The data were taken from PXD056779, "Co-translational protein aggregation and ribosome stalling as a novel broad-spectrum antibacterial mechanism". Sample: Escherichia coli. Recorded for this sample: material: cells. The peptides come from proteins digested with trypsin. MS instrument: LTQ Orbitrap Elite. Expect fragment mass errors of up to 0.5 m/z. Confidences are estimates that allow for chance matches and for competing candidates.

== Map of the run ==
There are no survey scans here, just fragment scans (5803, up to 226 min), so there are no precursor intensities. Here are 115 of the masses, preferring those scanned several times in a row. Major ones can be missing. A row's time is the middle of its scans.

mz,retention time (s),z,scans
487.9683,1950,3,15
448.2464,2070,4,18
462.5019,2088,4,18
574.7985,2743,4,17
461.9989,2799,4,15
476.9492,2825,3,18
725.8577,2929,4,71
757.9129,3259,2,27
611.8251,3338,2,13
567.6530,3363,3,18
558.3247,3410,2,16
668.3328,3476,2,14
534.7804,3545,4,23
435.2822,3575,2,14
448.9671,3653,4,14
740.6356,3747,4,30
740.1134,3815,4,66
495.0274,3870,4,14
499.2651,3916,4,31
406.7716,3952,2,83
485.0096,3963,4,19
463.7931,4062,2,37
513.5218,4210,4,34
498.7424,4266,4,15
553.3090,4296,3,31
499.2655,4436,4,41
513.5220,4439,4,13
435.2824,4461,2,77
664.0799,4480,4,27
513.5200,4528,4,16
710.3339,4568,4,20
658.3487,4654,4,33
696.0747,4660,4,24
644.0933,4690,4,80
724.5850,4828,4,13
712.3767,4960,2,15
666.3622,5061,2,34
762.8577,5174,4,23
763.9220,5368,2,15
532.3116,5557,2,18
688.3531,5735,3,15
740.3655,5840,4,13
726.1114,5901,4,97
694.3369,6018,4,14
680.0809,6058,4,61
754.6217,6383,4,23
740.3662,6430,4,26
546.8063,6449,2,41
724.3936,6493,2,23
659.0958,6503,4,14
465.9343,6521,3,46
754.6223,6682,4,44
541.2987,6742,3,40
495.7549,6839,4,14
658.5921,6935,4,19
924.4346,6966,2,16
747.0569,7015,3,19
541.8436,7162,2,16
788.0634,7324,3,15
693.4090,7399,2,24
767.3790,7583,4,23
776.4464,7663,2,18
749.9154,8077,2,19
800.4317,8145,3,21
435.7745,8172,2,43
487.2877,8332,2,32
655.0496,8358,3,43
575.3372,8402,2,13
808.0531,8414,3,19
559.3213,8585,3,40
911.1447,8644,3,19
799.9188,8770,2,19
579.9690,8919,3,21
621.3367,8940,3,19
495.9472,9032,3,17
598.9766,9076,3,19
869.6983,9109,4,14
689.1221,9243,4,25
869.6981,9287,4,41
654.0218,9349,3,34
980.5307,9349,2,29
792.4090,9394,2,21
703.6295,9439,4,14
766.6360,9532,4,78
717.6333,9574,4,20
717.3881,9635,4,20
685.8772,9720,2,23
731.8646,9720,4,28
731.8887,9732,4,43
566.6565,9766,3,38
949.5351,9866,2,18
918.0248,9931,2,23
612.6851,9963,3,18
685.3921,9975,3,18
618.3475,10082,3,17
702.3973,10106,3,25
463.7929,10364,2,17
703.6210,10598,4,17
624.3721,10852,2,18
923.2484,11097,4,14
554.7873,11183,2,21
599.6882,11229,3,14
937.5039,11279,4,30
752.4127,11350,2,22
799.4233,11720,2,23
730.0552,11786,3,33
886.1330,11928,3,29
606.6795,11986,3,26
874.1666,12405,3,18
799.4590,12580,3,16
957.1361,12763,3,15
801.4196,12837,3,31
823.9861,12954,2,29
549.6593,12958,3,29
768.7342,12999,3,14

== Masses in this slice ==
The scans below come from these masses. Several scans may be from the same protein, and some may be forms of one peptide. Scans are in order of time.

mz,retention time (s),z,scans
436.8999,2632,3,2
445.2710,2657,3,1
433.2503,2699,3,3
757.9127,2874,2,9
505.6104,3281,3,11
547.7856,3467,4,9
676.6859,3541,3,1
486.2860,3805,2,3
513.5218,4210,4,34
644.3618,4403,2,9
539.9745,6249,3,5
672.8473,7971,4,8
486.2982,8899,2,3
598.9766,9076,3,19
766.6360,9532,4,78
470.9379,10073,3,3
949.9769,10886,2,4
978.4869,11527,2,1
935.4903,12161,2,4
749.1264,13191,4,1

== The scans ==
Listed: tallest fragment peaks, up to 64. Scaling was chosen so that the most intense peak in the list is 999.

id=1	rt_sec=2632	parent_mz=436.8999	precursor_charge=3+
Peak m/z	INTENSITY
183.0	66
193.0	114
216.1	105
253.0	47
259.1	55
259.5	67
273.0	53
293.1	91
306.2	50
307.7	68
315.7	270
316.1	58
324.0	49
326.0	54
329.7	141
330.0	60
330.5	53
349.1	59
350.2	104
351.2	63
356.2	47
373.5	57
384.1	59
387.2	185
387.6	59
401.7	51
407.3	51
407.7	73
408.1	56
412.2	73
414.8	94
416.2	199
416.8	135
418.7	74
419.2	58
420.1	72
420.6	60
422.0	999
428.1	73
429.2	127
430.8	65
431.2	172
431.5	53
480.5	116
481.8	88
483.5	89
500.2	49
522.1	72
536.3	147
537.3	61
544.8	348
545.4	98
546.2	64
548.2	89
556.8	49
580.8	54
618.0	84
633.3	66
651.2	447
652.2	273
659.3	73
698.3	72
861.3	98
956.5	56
Leading candidate: [Carbamidomethyl]-YKVPLDEYPK
Reliability: probable, 85%
Alternative assignments: something unlisted (unlikely, 15%)
Source protein: Alpha-galactosidase (melA, P06720)
Peak labels:
ion	m/z
a1	193.0
b5++	329.7
b2	349.1
b6++	387.2
y3	407.3
y4	536.3
y4 iso1	537.3
y9++	544.8
y5	651.2
y7	861.3

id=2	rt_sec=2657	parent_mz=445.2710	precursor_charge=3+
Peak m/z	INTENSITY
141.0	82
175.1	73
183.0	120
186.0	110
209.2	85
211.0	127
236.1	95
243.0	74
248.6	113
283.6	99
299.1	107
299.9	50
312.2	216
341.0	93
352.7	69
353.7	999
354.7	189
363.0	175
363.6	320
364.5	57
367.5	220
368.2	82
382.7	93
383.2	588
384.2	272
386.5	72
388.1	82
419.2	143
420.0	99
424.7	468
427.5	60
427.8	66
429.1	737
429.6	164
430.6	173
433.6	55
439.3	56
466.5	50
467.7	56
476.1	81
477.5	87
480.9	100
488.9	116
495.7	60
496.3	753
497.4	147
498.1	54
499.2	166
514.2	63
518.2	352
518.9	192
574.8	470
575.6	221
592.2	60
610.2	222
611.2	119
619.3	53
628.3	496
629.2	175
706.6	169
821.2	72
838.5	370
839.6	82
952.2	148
Leading candidate: [Carbamidomethyl]-KLSLEPLIAHR
Reliability: probable, 85%
Alternative assignments: K[Carbamidomethyl]LSLEPLIAHR (unlikely, 5%)
Source protein: Galactitol 1-phosphate 5-dehydrogenase (gatD, P0A9S4)
Peak labels, taking the likeliest candidate:
ion	m/z
y1	175.1
b1	186.0
y4++	248.6
b2	299.1
y2	312.2
y6++	353.7
b6++	363.6
b3-H2O	368.2
y3	383.2
p-H2O+++	439.3
y4	496.3
y4 iso1	497.4
b4	499.2
y9++	518.2
y10++	574.8
b5	628.3
b5 iso1	629.2
b7	838.5
b7 iso1	839.6

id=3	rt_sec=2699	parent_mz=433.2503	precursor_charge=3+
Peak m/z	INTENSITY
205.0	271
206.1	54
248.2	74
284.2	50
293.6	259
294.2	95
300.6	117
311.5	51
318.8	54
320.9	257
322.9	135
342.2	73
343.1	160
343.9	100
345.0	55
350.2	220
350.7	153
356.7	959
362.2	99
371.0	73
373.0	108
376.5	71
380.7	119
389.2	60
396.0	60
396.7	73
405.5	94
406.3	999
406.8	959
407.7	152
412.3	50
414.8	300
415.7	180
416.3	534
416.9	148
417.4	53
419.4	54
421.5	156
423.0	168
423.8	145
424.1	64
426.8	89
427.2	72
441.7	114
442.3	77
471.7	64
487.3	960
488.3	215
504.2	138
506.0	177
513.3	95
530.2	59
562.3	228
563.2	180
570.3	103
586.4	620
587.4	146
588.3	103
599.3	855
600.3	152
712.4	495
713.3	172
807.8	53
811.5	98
Leading candidate: none found

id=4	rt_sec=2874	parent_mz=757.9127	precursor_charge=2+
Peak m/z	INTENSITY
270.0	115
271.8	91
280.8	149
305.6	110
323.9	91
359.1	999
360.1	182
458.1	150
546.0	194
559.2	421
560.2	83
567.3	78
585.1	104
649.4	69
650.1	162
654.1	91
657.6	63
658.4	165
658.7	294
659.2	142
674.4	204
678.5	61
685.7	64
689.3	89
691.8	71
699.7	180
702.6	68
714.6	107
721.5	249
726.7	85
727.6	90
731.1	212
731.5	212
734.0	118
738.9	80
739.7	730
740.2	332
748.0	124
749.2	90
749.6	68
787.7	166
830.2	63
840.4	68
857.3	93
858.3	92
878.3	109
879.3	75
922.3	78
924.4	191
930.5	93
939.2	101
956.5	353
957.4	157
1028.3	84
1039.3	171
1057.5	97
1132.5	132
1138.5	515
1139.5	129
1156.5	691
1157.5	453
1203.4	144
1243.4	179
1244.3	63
Leading candidate: VVLASN[Deamidated]GSQVTVSPR
Reliability: confident, 98%
Source protein: Outer membrane lipoprotein SlyB (slyB, P0A906)
Peak labels:
ion	m/z
y3	359.1
y3 iso1	360.1
y4	458.1
y5	559.2
y5 iso1	560.2
b6-H2O	567.3
b6	585.1
y6	658.4
y13++	658.7
p-NH3++	749.6
b9-NH3	840.4
b9	857.3
y9	930.5
b10	956.5
b10 iso1	957.4
y10-NH3	1028.3
b11-H2O	1039.3
b11	1057.5
y11	1132.5
b12-H2O	1138.5
b12	1156.5
b12 iso1	1157.5
y12	1203.4
b13	1243.4
b13 iso1	1244.3

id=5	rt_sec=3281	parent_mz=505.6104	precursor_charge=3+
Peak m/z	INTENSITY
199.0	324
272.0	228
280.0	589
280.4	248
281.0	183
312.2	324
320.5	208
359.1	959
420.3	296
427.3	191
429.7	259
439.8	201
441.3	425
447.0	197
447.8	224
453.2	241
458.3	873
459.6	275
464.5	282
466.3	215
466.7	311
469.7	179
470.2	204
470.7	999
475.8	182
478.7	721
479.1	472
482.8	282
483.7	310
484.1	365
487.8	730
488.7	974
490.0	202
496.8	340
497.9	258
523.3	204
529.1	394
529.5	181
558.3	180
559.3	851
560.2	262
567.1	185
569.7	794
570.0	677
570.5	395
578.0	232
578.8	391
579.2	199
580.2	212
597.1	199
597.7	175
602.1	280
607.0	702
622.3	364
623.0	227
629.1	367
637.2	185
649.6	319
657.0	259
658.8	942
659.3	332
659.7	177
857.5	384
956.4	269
The same neutral mass as scan 4, in a different charge state, but 7 min later. Recurring here: that scan's b9, b10, y3, y4, y5 and y13++.
Leading candidate: VVLASN[Deamidated]GSQVTVSPR
Reliability: possible, 60%
Alternative assignments: VVLASNGSQ[Deamidated]VTVSPR (unlikely, 35%)
Source protein: Outer membrane lipoprotein SlyB (slyB, P0A906)
Peak labels, taking the likeliest candidate:
ion	m/z
b2	199.0
y2	272.0
y5++	280.4
b3	312.2
y3	359.1
b9-H2O++	420.3
b9++	429.7
y4	458.3
b10++	478.7
y10++	523.3
b11++	529.1
y5	559.3
y5 iso1	560.2
y11++	567.1
b12-H2O++	570.0
b12++	578.8
b13++	622.3
y13++	658.8
b9	857.5
b10	956.4

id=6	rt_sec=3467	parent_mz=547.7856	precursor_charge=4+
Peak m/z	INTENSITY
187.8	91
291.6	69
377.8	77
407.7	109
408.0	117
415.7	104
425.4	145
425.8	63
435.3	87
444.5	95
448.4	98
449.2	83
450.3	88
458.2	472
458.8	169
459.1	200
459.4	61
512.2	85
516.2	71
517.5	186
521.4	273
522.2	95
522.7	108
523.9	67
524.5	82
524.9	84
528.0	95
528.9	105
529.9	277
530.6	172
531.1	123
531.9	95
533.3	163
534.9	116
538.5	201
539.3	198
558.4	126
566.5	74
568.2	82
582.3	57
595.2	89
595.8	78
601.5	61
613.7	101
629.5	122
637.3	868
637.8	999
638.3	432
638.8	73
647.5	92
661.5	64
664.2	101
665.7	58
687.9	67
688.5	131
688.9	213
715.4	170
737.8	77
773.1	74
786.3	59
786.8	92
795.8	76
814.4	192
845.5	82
Leading candidate: DRQLTLWQAC[Carbamidomethyl]R[Deamidated]ELLQEK
Reliability: likely, 70%
Alternative assignments: something unlisted (unlikely, 30%)
Source protein: DNA helicase II (uvrD, P03018), if the peptide is right
Peak labels:
ion	m/z
b8++	521.4
b10++	637.3
b11++	715.4

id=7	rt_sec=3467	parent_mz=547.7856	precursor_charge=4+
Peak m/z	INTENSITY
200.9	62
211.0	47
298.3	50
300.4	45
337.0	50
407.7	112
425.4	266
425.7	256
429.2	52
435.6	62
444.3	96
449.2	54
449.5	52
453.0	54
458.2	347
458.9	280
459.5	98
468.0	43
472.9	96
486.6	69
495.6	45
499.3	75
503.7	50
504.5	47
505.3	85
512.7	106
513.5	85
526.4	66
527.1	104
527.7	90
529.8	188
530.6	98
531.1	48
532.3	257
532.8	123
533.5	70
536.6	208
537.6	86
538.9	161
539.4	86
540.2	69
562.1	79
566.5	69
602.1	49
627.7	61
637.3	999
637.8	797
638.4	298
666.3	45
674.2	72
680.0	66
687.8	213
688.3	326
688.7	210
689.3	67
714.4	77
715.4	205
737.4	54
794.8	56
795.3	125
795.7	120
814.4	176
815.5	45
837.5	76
Leading candidate: unknown

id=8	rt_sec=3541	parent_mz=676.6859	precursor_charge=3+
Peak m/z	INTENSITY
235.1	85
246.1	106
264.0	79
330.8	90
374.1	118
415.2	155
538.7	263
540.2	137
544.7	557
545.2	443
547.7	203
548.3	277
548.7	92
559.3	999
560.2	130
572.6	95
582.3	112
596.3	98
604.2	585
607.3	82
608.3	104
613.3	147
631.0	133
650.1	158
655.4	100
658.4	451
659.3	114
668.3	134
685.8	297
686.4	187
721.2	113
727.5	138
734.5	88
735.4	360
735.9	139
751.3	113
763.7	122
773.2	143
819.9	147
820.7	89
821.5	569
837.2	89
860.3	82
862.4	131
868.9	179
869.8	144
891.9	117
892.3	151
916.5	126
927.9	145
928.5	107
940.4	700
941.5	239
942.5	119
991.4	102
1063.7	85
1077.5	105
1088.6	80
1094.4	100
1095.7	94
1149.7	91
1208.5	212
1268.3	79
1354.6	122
Leading candidate: [Carbamidomethyl]-SFVAVHNQPGLYVGQQAR
Reliability: likely, 80%
Alternative assignments: something unlisted (unlikely, 20%)
Source protein: Outer membrane protein induced after carbon starvation (slp, A0A0H3JL10), if the peptide is right
Peak labels:
ion	m/z
y2	246.1
a2	264.0
y3	374.1
y10++	544.7
b10++	547.7
y5	559.3
y5 iso1	560.2
b11++	604.2
y6	658.4
y6 iso1	659.3
b12++	685.8
y13++	734.5
b13++	735.4
y7	821.5
y16++	868.9
b16++	892.3
y8-H2O	916.5
b17++	927.9
b8	940.4
b8 iso1	941.5
y9	991.4
y10	1088.6
b10	1094.4

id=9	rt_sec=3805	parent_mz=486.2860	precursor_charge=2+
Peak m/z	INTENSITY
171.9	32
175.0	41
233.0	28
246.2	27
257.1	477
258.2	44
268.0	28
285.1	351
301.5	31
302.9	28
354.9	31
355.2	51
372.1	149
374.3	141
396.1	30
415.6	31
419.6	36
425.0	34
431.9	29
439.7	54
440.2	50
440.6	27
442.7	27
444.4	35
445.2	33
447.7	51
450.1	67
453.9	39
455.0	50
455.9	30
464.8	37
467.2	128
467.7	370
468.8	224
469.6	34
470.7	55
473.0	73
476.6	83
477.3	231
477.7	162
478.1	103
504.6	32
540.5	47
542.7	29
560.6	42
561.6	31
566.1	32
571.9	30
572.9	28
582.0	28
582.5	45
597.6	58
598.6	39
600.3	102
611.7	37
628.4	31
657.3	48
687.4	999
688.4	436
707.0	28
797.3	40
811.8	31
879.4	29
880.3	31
Leading candidate: [Carbamidomethyl]-NLSLLQAR
Reliability: probable, 85%
Alternative assignments: something unlisted (unlikely, 15%)
Source protein: Outer membrane protein TolC (tolC, P02930)
Peak labels:
ion	m/z
y1	175.0
y2	246.2
a2	257.1
b2-NH3	268.0
b2	285.1
b3	372.1
y3	374.3
b4-H2O	467.2
p-H2O++	477.3
y5	600.3
y6	687.4
y6 iso1	688.4

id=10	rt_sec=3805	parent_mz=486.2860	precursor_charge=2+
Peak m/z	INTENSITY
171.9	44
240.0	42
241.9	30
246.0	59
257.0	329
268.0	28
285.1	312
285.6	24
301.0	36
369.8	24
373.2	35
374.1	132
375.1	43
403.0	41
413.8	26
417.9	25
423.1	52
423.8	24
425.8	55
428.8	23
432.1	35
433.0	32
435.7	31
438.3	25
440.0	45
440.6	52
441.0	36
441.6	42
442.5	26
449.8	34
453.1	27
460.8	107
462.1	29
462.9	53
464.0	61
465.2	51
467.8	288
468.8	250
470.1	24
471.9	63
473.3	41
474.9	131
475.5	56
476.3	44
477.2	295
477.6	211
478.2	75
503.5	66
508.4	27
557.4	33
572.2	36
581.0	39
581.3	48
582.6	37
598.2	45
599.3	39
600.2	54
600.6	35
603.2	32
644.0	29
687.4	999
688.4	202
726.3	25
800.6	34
Same precursor as scan 9 and at about the same time. Shared peaks include that scan's b2, y2, y3, y5 and y6.
Leading candidate: [Carbamidomethyl]-NLSLLQAR
Reliability: likely, 80%
Alternative assignments: something unlisted (unlikely, 20%)
Source protein: Outer membrane protein TolC (tolC, P02930), if the peptide is right
Peak labels:
ion	m/z
b1	171.9
y2	246.0
a2	257.0
b2-NH3	268.0
b2	285.1
y3	374.1
y3 iso1	375.1
p-H2O++	477.2
b5-NH3	581.3
b5	598.2
y5	600.2
y6	687.4
y6 iso1	688.4
b6	726.3

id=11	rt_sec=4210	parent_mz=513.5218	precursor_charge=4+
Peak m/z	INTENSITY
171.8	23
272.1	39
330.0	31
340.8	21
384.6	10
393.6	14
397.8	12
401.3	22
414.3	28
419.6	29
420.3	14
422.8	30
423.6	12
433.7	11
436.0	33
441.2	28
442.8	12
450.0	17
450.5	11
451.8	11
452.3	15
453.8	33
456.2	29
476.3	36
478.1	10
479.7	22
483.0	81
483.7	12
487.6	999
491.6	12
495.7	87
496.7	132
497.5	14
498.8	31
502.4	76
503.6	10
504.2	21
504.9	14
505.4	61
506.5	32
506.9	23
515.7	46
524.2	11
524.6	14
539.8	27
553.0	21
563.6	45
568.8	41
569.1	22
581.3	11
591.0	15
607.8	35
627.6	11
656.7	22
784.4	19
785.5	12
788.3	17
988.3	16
Leading candidate: unidentified

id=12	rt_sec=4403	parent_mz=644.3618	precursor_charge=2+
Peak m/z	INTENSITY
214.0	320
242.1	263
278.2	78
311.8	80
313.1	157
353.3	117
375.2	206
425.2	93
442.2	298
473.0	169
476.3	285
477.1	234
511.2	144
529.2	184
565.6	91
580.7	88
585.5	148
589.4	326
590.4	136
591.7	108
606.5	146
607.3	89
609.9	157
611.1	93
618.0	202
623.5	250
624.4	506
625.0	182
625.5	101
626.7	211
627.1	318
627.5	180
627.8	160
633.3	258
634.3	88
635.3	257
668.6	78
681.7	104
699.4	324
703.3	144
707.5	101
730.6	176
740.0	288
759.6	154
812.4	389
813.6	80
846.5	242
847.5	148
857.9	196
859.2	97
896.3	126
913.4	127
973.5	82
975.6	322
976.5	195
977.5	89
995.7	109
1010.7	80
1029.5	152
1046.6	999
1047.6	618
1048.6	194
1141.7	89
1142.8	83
Leading candidate: [Carbamidomethyl]-ALAESIGITVEK
Reliability: probable, 90%
Source protein: Lysine--tRNA ligase, heat inducible (lysU, P0A8N6)
Peak labels:
ion	m/z
b2	242.1
b3	313.1
y3	375.2
b4	442.2
y4	476.3
b5-H2O	511.2
b5	529.2
y5	589.4
y5 iso1	590.4
b6-H2O	624.4
p-H2O++	635.3
b7	699.4
b8	812.4
y8	846.5
y8 iso1	847.5
b9	913.4
y9	975.6
y9 iso1	976.5
y10-NH3	1029.5
y10	1046.6
y10 iso1	1047.6
b11 or y11-H2O	1141.7

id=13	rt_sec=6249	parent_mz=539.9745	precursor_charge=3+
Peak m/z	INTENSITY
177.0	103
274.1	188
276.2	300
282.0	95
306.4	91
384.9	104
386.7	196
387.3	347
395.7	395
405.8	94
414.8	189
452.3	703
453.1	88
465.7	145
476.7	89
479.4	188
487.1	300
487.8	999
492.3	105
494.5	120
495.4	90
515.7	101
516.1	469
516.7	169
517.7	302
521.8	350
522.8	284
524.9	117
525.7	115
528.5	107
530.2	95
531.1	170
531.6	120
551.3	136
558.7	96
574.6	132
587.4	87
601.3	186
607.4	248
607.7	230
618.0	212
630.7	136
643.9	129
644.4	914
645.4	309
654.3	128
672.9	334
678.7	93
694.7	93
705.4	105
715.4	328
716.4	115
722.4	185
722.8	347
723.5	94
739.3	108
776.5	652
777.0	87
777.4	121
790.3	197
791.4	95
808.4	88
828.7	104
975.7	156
Leading candidate: [Carbamidomethyl]-RFGGESVLAGSIIVR
Reliability: likely, 65%
Alternative assignments: something unlisted (unlikely, 35%)
Source protein: Large ribosomal subunit protein bL27 (rpmA, P0A7M0), if the peptide is right
Peak labels:
ion	m/z
y2	274.1
b7-H2O++	386.7
y3	387.3
b7++	395.7
y8++	414.8
b8++	452.3
b9++	487.8
b10++	516.1
y5	587.4
y12++	601.3
b12-H2O++	607.4
y6	644.4
y6 iso1	645.4
b13++	672.9
y7	715.4
y7 iso1	716.4
b14++	722.8
b7	790.3
b7 iso1	791.4

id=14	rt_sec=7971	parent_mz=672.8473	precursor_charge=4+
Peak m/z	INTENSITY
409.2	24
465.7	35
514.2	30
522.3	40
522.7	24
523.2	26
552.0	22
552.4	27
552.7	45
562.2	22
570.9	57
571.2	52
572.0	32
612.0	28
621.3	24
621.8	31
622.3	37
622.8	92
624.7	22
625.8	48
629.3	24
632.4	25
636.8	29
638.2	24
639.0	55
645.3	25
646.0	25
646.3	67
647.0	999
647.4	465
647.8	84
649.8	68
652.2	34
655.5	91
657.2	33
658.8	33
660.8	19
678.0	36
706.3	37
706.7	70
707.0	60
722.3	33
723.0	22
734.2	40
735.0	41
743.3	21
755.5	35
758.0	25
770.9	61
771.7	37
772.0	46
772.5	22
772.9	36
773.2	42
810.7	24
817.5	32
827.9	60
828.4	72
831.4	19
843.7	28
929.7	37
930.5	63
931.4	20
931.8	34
Leading candidate: none found

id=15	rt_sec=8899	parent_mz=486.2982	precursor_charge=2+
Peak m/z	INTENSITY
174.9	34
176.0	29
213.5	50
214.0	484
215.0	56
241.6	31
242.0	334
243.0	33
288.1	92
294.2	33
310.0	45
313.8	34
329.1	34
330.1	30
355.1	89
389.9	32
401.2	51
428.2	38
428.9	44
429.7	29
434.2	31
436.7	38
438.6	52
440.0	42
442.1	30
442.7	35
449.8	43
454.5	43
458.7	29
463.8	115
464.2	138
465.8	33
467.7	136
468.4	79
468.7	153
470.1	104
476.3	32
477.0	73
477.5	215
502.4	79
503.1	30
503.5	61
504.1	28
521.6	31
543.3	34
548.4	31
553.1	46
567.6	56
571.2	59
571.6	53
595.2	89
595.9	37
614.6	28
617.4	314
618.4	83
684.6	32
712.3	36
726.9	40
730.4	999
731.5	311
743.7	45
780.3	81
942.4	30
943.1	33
Leading candidate: [Carbamidomethyl]-ALLDTLLR
Reliability: likely, 70%
Alternative assignments: something unlisted (unlikely, 30%)
Source protein: ATP synthase gamma chain (atpG, P0ABA8), if the peptide is right
Peak labels:
ion	m/z
y1	174.9
a2	214.0
b2	242.0
y2	288.1
b3	355.1
y3	401.2
b4	470.1
p-H2O++	477.5
b5-H2O	553.1
b5	571.2
y5	617.4
y5 iso1	618.4
y6-H2O	712.3
y6	730.4
y6 iso1	731.5

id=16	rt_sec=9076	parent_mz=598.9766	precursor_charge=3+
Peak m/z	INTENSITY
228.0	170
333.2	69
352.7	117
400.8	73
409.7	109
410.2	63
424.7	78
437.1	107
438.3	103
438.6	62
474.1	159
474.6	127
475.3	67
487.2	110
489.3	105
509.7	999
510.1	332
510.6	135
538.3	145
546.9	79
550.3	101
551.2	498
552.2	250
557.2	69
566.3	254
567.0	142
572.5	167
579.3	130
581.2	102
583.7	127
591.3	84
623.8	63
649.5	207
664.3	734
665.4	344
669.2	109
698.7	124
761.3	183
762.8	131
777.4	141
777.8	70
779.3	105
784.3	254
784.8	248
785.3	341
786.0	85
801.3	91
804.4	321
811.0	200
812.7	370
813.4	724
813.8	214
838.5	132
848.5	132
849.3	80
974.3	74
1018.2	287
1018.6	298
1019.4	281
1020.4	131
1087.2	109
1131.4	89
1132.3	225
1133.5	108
Leading candidate: [Carbamidomethyl]-IGGDRFDEAIINYVR
Reliability: likely, 70%
Alternative assignments: something unlisted (unlikely, 30%)
Source protein: Cell shape-determining protein MreB (mreB, P0A9X4), if the peptide is right
Peak labels:
ion	m/z
b2	228.0
y5++	333.2
b7-H2O++	400.8
b7++	409.7
y7++	424.7
y3	437.1
b8++	474.1
y8++	489.3
b9++	509.7
y9++	546.9
y4	551.2
b10-H2O++	557.2
b10++	566.3
y5	664.3
y5 iso1	665.4
b13++	761.3
y6	777.4
y13++	784.3
b14++	811.0
y14++	813.4
y7	848.5
y7 iso1	849.3
b10	1131.4

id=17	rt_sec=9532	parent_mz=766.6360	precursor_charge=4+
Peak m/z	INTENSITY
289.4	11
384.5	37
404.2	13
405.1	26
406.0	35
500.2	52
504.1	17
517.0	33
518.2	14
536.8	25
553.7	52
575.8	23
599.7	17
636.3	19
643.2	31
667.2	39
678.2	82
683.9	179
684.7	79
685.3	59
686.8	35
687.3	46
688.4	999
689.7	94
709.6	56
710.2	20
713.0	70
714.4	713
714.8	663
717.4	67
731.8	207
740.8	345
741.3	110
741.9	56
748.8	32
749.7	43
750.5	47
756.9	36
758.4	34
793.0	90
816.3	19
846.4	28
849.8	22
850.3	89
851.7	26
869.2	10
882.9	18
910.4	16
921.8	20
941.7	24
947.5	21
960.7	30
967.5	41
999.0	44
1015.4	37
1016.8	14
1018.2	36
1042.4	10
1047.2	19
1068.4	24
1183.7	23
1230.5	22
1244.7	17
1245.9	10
Leading candidate: not identified

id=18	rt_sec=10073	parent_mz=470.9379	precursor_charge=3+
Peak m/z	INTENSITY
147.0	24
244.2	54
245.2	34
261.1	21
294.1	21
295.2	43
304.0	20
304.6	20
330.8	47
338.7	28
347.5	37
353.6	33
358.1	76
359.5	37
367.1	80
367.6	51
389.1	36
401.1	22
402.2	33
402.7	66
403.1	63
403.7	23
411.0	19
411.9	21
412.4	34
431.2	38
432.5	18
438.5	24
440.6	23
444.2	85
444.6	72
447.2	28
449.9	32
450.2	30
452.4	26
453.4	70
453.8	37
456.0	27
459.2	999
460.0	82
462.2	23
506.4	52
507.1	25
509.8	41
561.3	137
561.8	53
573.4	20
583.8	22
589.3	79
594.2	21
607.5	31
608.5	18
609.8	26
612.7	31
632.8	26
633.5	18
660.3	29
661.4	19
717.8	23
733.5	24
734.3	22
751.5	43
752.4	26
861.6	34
Leading candidate: [Carbamidomethyl]-ITFIGAGSTIFVK
Reliability: likely, 70%
Alternative assignments: something unlisted (unlikely, 30%)
Source protein: Alpha-galactosidase (melA, P06720), if the peptide is right
Peak labels:
ion	m/z
a2	244.2
y7-H2O++	367.1
b9-H2O++	444.2
y4	506.4
y11-H2O++ or a5	561.3
y5	607.5
b6	660.3
y7	751.5
y7 iso1	752.4

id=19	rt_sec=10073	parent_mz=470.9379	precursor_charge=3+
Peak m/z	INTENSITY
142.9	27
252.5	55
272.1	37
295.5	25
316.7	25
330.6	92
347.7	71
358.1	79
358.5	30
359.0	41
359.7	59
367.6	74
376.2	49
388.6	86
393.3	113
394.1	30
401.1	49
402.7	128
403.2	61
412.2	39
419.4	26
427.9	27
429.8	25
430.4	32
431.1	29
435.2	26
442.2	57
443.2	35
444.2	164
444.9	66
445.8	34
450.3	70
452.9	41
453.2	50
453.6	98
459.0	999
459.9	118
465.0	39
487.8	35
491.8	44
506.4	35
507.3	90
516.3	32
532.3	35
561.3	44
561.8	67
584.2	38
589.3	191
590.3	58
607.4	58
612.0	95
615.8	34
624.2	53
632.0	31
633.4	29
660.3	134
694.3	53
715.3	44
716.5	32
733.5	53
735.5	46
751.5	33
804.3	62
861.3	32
Leading candidate: [Carbamidomethyl]-ITFIGAGSTIFVK
Reliability: likely, 75%
Alternative assignments: something unlisted (unlikely, 25%)
Source protein: Alpha-galactosidase (melA, P06720), if the peptide is right
Peak labels:
ion	m/z
b2	272.1
b6++	330.6
y6++	347.7
y3	393.3
b3-H2O	401.1
b8++ or y8-H2O++	402.7
b9-H2O++	444.2
b9++	453.6
y4	506.4
b4	532.3
b5	589.3
y5	607.4
y12-H2O++	612.0
b6	660.3
y6	694.3
b8	804.3

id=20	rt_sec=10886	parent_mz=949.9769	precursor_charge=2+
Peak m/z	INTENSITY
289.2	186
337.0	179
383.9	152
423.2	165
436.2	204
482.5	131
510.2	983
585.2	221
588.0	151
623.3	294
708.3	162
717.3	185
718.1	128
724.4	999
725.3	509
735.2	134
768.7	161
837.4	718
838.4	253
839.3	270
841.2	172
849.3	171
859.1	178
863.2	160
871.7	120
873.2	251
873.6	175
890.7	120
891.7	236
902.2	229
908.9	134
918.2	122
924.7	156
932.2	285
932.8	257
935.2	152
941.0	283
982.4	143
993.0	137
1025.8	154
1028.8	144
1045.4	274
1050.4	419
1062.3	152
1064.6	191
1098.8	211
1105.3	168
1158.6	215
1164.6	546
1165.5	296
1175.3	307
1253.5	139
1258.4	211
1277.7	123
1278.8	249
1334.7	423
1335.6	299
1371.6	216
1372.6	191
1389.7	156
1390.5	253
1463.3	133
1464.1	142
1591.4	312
Leading candidate: FC[Carbamidomethyl]GAEGLNNVITLSTFR
Reliability: confident, 99%
Source protein: Thiol peroxidase (tpx, P0A864)
Peak labels:
ion	m/z
a3	337.0
y3	423.2
b4	436.2
y4	510.2
y5	623.3
b7-H2O	717.3
y6	724.4
y6 iso1	725.3
b7	735.2
y7	837.4
y7 iso1	838.4
b8	849.3
p-H2O++	941.0
b10-NH3	1045.4
y9	1050.4
b10	1062.3
y10	1164.6
y10 iso1	1165.5
b11	1175.3
y11	1277.7
y12	1334.7
y12 iso1	1335.6
b13-H2O	1371.6
b13	1389.7

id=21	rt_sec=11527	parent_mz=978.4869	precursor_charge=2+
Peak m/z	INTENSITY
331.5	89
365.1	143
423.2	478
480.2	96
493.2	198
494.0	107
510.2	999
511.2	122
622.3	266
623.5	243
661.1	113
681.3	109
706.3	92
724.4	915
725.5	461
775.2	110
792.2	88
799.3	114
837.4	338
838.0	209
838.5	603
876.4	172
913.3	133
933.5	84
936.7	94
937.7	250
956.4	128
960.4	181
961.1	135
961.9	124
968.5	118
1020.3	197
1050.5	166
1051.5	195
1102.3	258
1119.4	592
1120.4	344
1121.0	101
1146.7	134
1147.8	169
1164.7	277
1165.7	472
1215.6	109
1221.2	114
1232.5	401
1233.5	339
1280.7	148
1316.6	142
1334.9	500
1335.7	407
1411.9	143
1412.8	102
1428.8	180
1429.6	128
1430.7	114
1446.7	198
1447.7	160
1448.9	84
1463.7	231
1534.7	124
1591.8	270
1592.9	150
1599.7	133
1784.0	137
Relative to scan 20, the neutral mass is about 57.02 Da heavier. Recurring here: scan 20's y3, y4, y6, y7, y9, y10 and y12. Moved by the same mass: that scan's b4 to 493.2, b7 to 792.2, b10 to 1119.4, b11 to 1232.5, b13 to 1446.7.
Leading candidate: [Carbamidomethyl]-FC[Carbamidomethyl]GAEGLNNVITLSTFR
Reliability: probable, 90%
Source protein: Thiol peroxidase (tpx, P0A864)
Peak labels:
ion	m/z
b2	365.1
y3	423.2
b4	493.2
y4	510.2
y4 iso1	511.2
b5	622.3
b6-H2O	661.1
y6-H2O	706.3
y6	724.4
y6 iso1	725.5
b7	792.2
y7	837.4
y16++	876.4
y8	936.7
b9	1020.3
y9	1050.5
b10-NH3	1102.3
b10	1119.4
b10 iso1	1120.4
y10	1164.7
b11-NH3	1215.6
b11	1232.5
b11 iso1	1233.5
b12-NH3	1316.6
y12	1334.9
y12 iso1	1335.7
b13	1446.7
b13 iso1	1447.7
y13	1463.7
y14	1534.7
y15	1591.8
y15 iso1	1592.9

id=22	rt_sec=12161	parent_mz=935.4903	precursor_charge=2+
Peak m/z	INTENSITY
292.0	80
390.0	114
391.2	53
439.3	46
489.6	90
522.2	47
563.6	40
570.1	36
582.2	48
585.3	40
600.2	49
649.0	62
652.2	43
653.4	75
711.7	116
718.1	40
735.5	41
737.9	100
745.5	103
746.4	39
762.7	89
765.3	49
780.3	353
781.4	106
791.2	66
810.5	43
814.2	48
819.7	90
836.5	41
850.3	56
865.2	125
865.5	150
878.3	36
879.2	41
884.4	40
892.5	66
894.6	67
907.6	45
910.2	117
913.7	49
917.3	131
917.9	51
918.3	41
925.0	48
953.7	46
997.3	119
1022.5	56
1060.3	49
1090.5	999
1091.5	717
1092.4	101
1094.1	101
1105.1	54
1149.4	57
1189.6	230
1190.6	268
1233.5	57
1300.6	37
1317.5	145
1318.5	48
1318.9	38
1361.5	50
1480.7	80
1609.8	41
Leading candidate: LEFYQVPDLQYIVSR
Reliability: confident, 99%
Source protein: Holliday junction branch migration complex subunit RuvB (ruvB, P0A813)
Peak labels:
ion	m/z
b3	390.0
a5	653.4
y6	765.3
b6	780.3
b6 iso1	781.4
y7	878.3
y9	1090.5
y9 iso1	1091.5
y10	1189.6
b10	1233.5
y11-NH3	1300.6
y11	1317.5
y11 iso1	1318.5
y12	1480.7
y13-H2O	1609.8

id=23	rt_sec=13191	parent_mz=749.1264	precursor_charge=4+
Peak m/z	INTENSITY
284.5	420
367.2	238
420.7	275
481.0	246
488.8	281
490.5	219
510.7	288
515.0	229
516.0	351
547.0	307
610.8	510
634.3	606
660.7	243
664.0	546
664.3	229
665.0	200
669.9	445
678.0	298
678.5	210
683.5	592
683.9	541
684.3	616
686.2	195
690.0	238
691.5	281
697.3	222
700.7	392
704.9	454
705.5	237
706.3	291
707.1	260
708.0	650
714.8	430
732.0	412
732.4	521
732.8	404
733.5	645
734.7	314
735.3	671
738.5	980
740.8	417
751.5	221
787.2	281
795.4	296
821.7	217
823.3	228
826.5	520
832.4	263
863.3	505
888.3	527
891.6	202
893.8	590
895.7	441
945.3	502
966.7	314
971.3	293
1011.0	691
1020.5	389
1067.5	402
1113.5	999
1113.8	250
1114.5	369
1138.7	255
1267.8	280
Leading candidate: not identified

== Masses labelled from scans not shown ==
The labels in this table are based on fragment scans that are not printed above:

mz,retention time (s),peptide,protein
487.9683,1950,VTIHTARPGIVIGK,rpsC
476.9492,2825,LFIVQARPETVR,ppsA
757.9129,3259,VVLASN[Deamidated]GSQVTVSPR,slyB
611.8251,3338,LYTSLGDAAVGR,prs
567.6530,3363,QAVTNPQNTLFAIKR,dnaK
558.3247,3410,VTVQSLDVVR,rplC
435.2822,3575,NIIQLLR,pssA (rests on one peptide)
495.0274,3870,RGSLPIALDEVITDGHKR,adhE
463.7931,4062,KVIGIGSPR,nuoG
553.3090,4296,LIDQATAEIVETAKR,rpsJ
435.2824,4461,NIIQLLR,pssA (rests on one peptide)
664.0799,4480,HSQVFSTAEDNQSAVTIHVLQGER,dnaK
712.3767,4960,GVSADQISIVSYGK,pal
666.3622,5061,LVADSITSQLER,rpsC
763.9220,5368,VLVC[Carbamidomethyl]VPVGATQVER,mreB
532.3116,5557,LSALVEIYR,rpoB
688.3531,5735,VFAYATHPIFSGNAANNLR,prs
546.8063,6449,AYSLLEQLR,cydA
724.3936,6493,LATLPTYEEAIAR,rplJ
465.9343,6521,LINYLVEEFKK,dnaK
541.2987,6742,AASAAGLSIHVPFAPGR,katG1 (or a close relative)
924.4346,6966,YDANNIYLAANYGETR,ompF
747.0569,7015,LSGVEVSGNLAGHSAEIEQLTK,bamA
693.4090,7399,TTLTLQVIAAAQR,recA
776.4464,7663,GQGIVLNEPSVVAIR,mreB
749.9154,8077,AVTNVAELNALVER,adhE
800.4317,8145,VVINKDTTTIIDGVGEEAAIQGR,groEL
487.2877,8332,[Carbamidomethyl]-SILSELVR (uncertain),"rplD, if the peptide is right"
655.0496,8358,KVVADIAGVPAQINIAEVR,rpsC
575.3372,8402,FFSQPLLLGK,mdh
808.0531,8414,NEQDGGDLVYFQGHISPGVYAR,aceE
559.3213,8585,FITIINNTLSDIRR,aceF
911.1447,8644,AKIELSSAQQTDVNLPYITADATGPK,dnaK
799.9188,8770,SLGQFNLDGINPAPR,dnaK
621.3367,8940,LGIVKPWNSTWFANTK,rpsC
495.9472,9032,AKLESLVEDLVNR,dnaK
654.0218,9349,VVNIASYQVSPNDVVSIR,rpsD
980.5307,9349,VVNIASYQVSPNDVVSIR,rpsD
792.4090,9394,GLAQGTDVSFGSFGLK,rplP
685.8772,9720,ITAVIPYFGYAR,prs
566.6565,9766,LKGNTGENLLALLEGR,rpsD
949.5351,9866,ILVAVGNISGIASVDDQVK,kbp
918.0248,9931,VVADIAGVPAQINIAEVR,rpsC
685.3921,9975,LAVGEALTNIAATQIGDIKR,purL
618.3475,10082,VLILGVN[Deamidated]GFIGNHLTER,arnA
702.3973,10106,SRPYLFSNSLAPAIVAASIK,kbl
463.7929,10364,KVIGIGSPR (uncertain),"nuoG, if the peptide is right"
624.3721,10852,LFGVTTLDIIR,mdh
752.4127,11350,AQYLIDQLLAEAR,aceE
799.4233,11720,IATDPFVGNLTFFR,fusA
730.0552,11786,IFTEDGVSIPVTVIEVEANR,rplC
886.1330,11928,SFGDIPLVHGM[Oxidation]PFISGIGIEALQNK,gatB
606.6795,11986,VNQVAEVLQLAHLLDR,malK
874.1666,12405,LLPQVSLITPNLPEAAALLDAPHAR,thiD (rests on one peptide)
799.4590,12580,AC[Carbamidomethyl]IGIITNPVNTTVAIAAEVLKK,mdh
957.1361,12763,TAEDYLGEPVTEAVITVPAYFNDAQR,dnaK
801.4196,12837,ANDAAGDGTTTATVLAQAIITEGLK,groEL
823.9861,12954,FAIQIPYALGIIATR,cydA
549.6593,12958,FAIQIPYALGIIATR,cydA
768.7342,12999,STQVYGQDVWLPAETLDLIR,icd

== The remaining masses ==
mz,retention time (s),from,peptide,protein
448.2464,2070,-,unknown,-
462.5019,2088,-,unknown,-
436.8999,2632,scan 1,[Carbamidomethyl]-YKVPLDEYPK,melA
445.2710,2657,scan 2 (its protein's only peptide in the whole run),[Carbamidomethyl]-KLSLEPLIAHR (site uncertain),gatD (rests on one peptide)
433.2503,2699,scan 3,unknown,-
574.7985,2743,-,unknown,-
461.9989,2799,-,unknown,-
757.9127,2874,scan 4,VVLASN[Deamidated]GSQVTVSPR,slyB
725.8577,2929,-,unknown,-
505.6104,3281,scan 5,VVLASN[Deamidated]GSQVTVSPR (site uncertain),slyB
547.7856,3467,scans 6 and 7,DRQLTLWQAC[Carbamidomethyl]R[Deamidated]ELLQEK (uncertain),"uvrD, if the peptide is right"
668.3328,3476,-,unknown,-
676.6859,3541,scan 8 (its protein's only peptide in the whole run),[Carbamidomethyl]-SFVAVHNQPGLYVGQQAR (uncertain),"slp, if the peptide is right (rests on one peptide)"
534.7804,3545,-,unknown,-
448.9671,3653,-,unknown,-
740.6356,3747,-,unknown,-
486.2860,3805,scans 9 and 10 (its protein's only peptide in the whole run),[Carbamidomethyl]-NLSLLQAR,tolC (rests on one peptide)
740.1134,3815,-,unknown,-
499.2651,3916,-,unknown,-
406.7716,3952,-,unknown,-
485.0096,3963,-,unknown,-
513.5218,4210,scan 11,unknown,-
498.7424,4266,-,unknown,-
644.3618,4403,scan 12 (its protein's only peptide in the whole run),[Carbamidomethyl]-ALAESIGITVEK,lysU (rests on one peptide)
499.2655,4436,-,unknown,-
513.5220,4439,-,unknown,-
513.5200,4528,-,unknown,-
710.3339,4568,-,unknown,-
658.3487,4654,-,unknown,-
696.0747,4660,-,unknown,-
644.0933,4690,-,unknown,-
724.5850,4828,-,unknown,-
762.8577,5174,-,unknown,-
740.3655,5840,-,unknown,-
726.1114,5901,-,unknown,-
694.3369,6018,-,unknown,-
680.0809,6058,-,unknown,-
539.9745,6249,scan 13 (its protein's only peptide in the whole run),[Carbamidomethyl]-RFGGESVLAGSIIVR (uncertain),"rpmA, if the peptide is right (rests on one peptide)"
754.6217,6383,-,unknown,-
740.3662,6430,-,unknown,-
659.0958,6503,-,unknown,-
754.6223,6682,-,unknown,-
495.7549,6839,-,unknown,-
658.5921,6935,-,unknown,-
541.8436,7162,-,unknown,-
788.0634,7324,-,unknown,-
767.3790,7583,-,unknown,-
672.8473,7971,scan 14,unknown,-
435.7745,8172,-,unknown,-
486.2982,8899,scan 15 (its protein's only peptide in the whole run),[Carbamidomethyl]-ALLDTLLR (uncertain),"atpG, if the peptide is right (rests on one peptide)"
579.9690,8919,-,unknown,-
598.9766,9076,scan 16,[Carbamidomethyl]-IGGDRFDEAIINYVR (uncertain),"mreB, if the peptide is right"
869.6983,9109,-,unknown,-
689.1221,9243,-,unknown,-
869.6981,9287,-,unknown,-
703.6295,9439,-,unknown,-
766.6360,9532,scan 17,unknown,-
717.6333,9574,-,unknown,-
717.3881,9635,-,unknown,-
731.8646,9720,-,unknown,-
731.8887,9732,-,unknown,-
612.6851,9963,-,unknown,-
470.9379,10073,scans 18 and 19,[Carbamidomethyl]-ITFIGAGSTIFVK (uncertain),"melA, if the peptide is right"
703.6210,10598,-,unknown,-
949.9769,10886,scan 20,FC[Carbamidomethyl]GAEGLNNVITLSTFR,tpx
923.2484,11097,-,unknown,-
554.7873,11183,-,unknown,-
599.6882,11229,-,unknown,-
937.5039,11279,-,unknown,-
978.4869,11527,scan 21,[Carbamidomethyl]-FC[Carbamidomethyl]GAEGLNNVITLSTFR,tpx
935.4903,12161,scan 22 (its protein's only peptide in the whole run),LEFYQVPDLQYIVSR,ruvB (rests on one peptide)
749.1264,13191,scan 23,unknown,-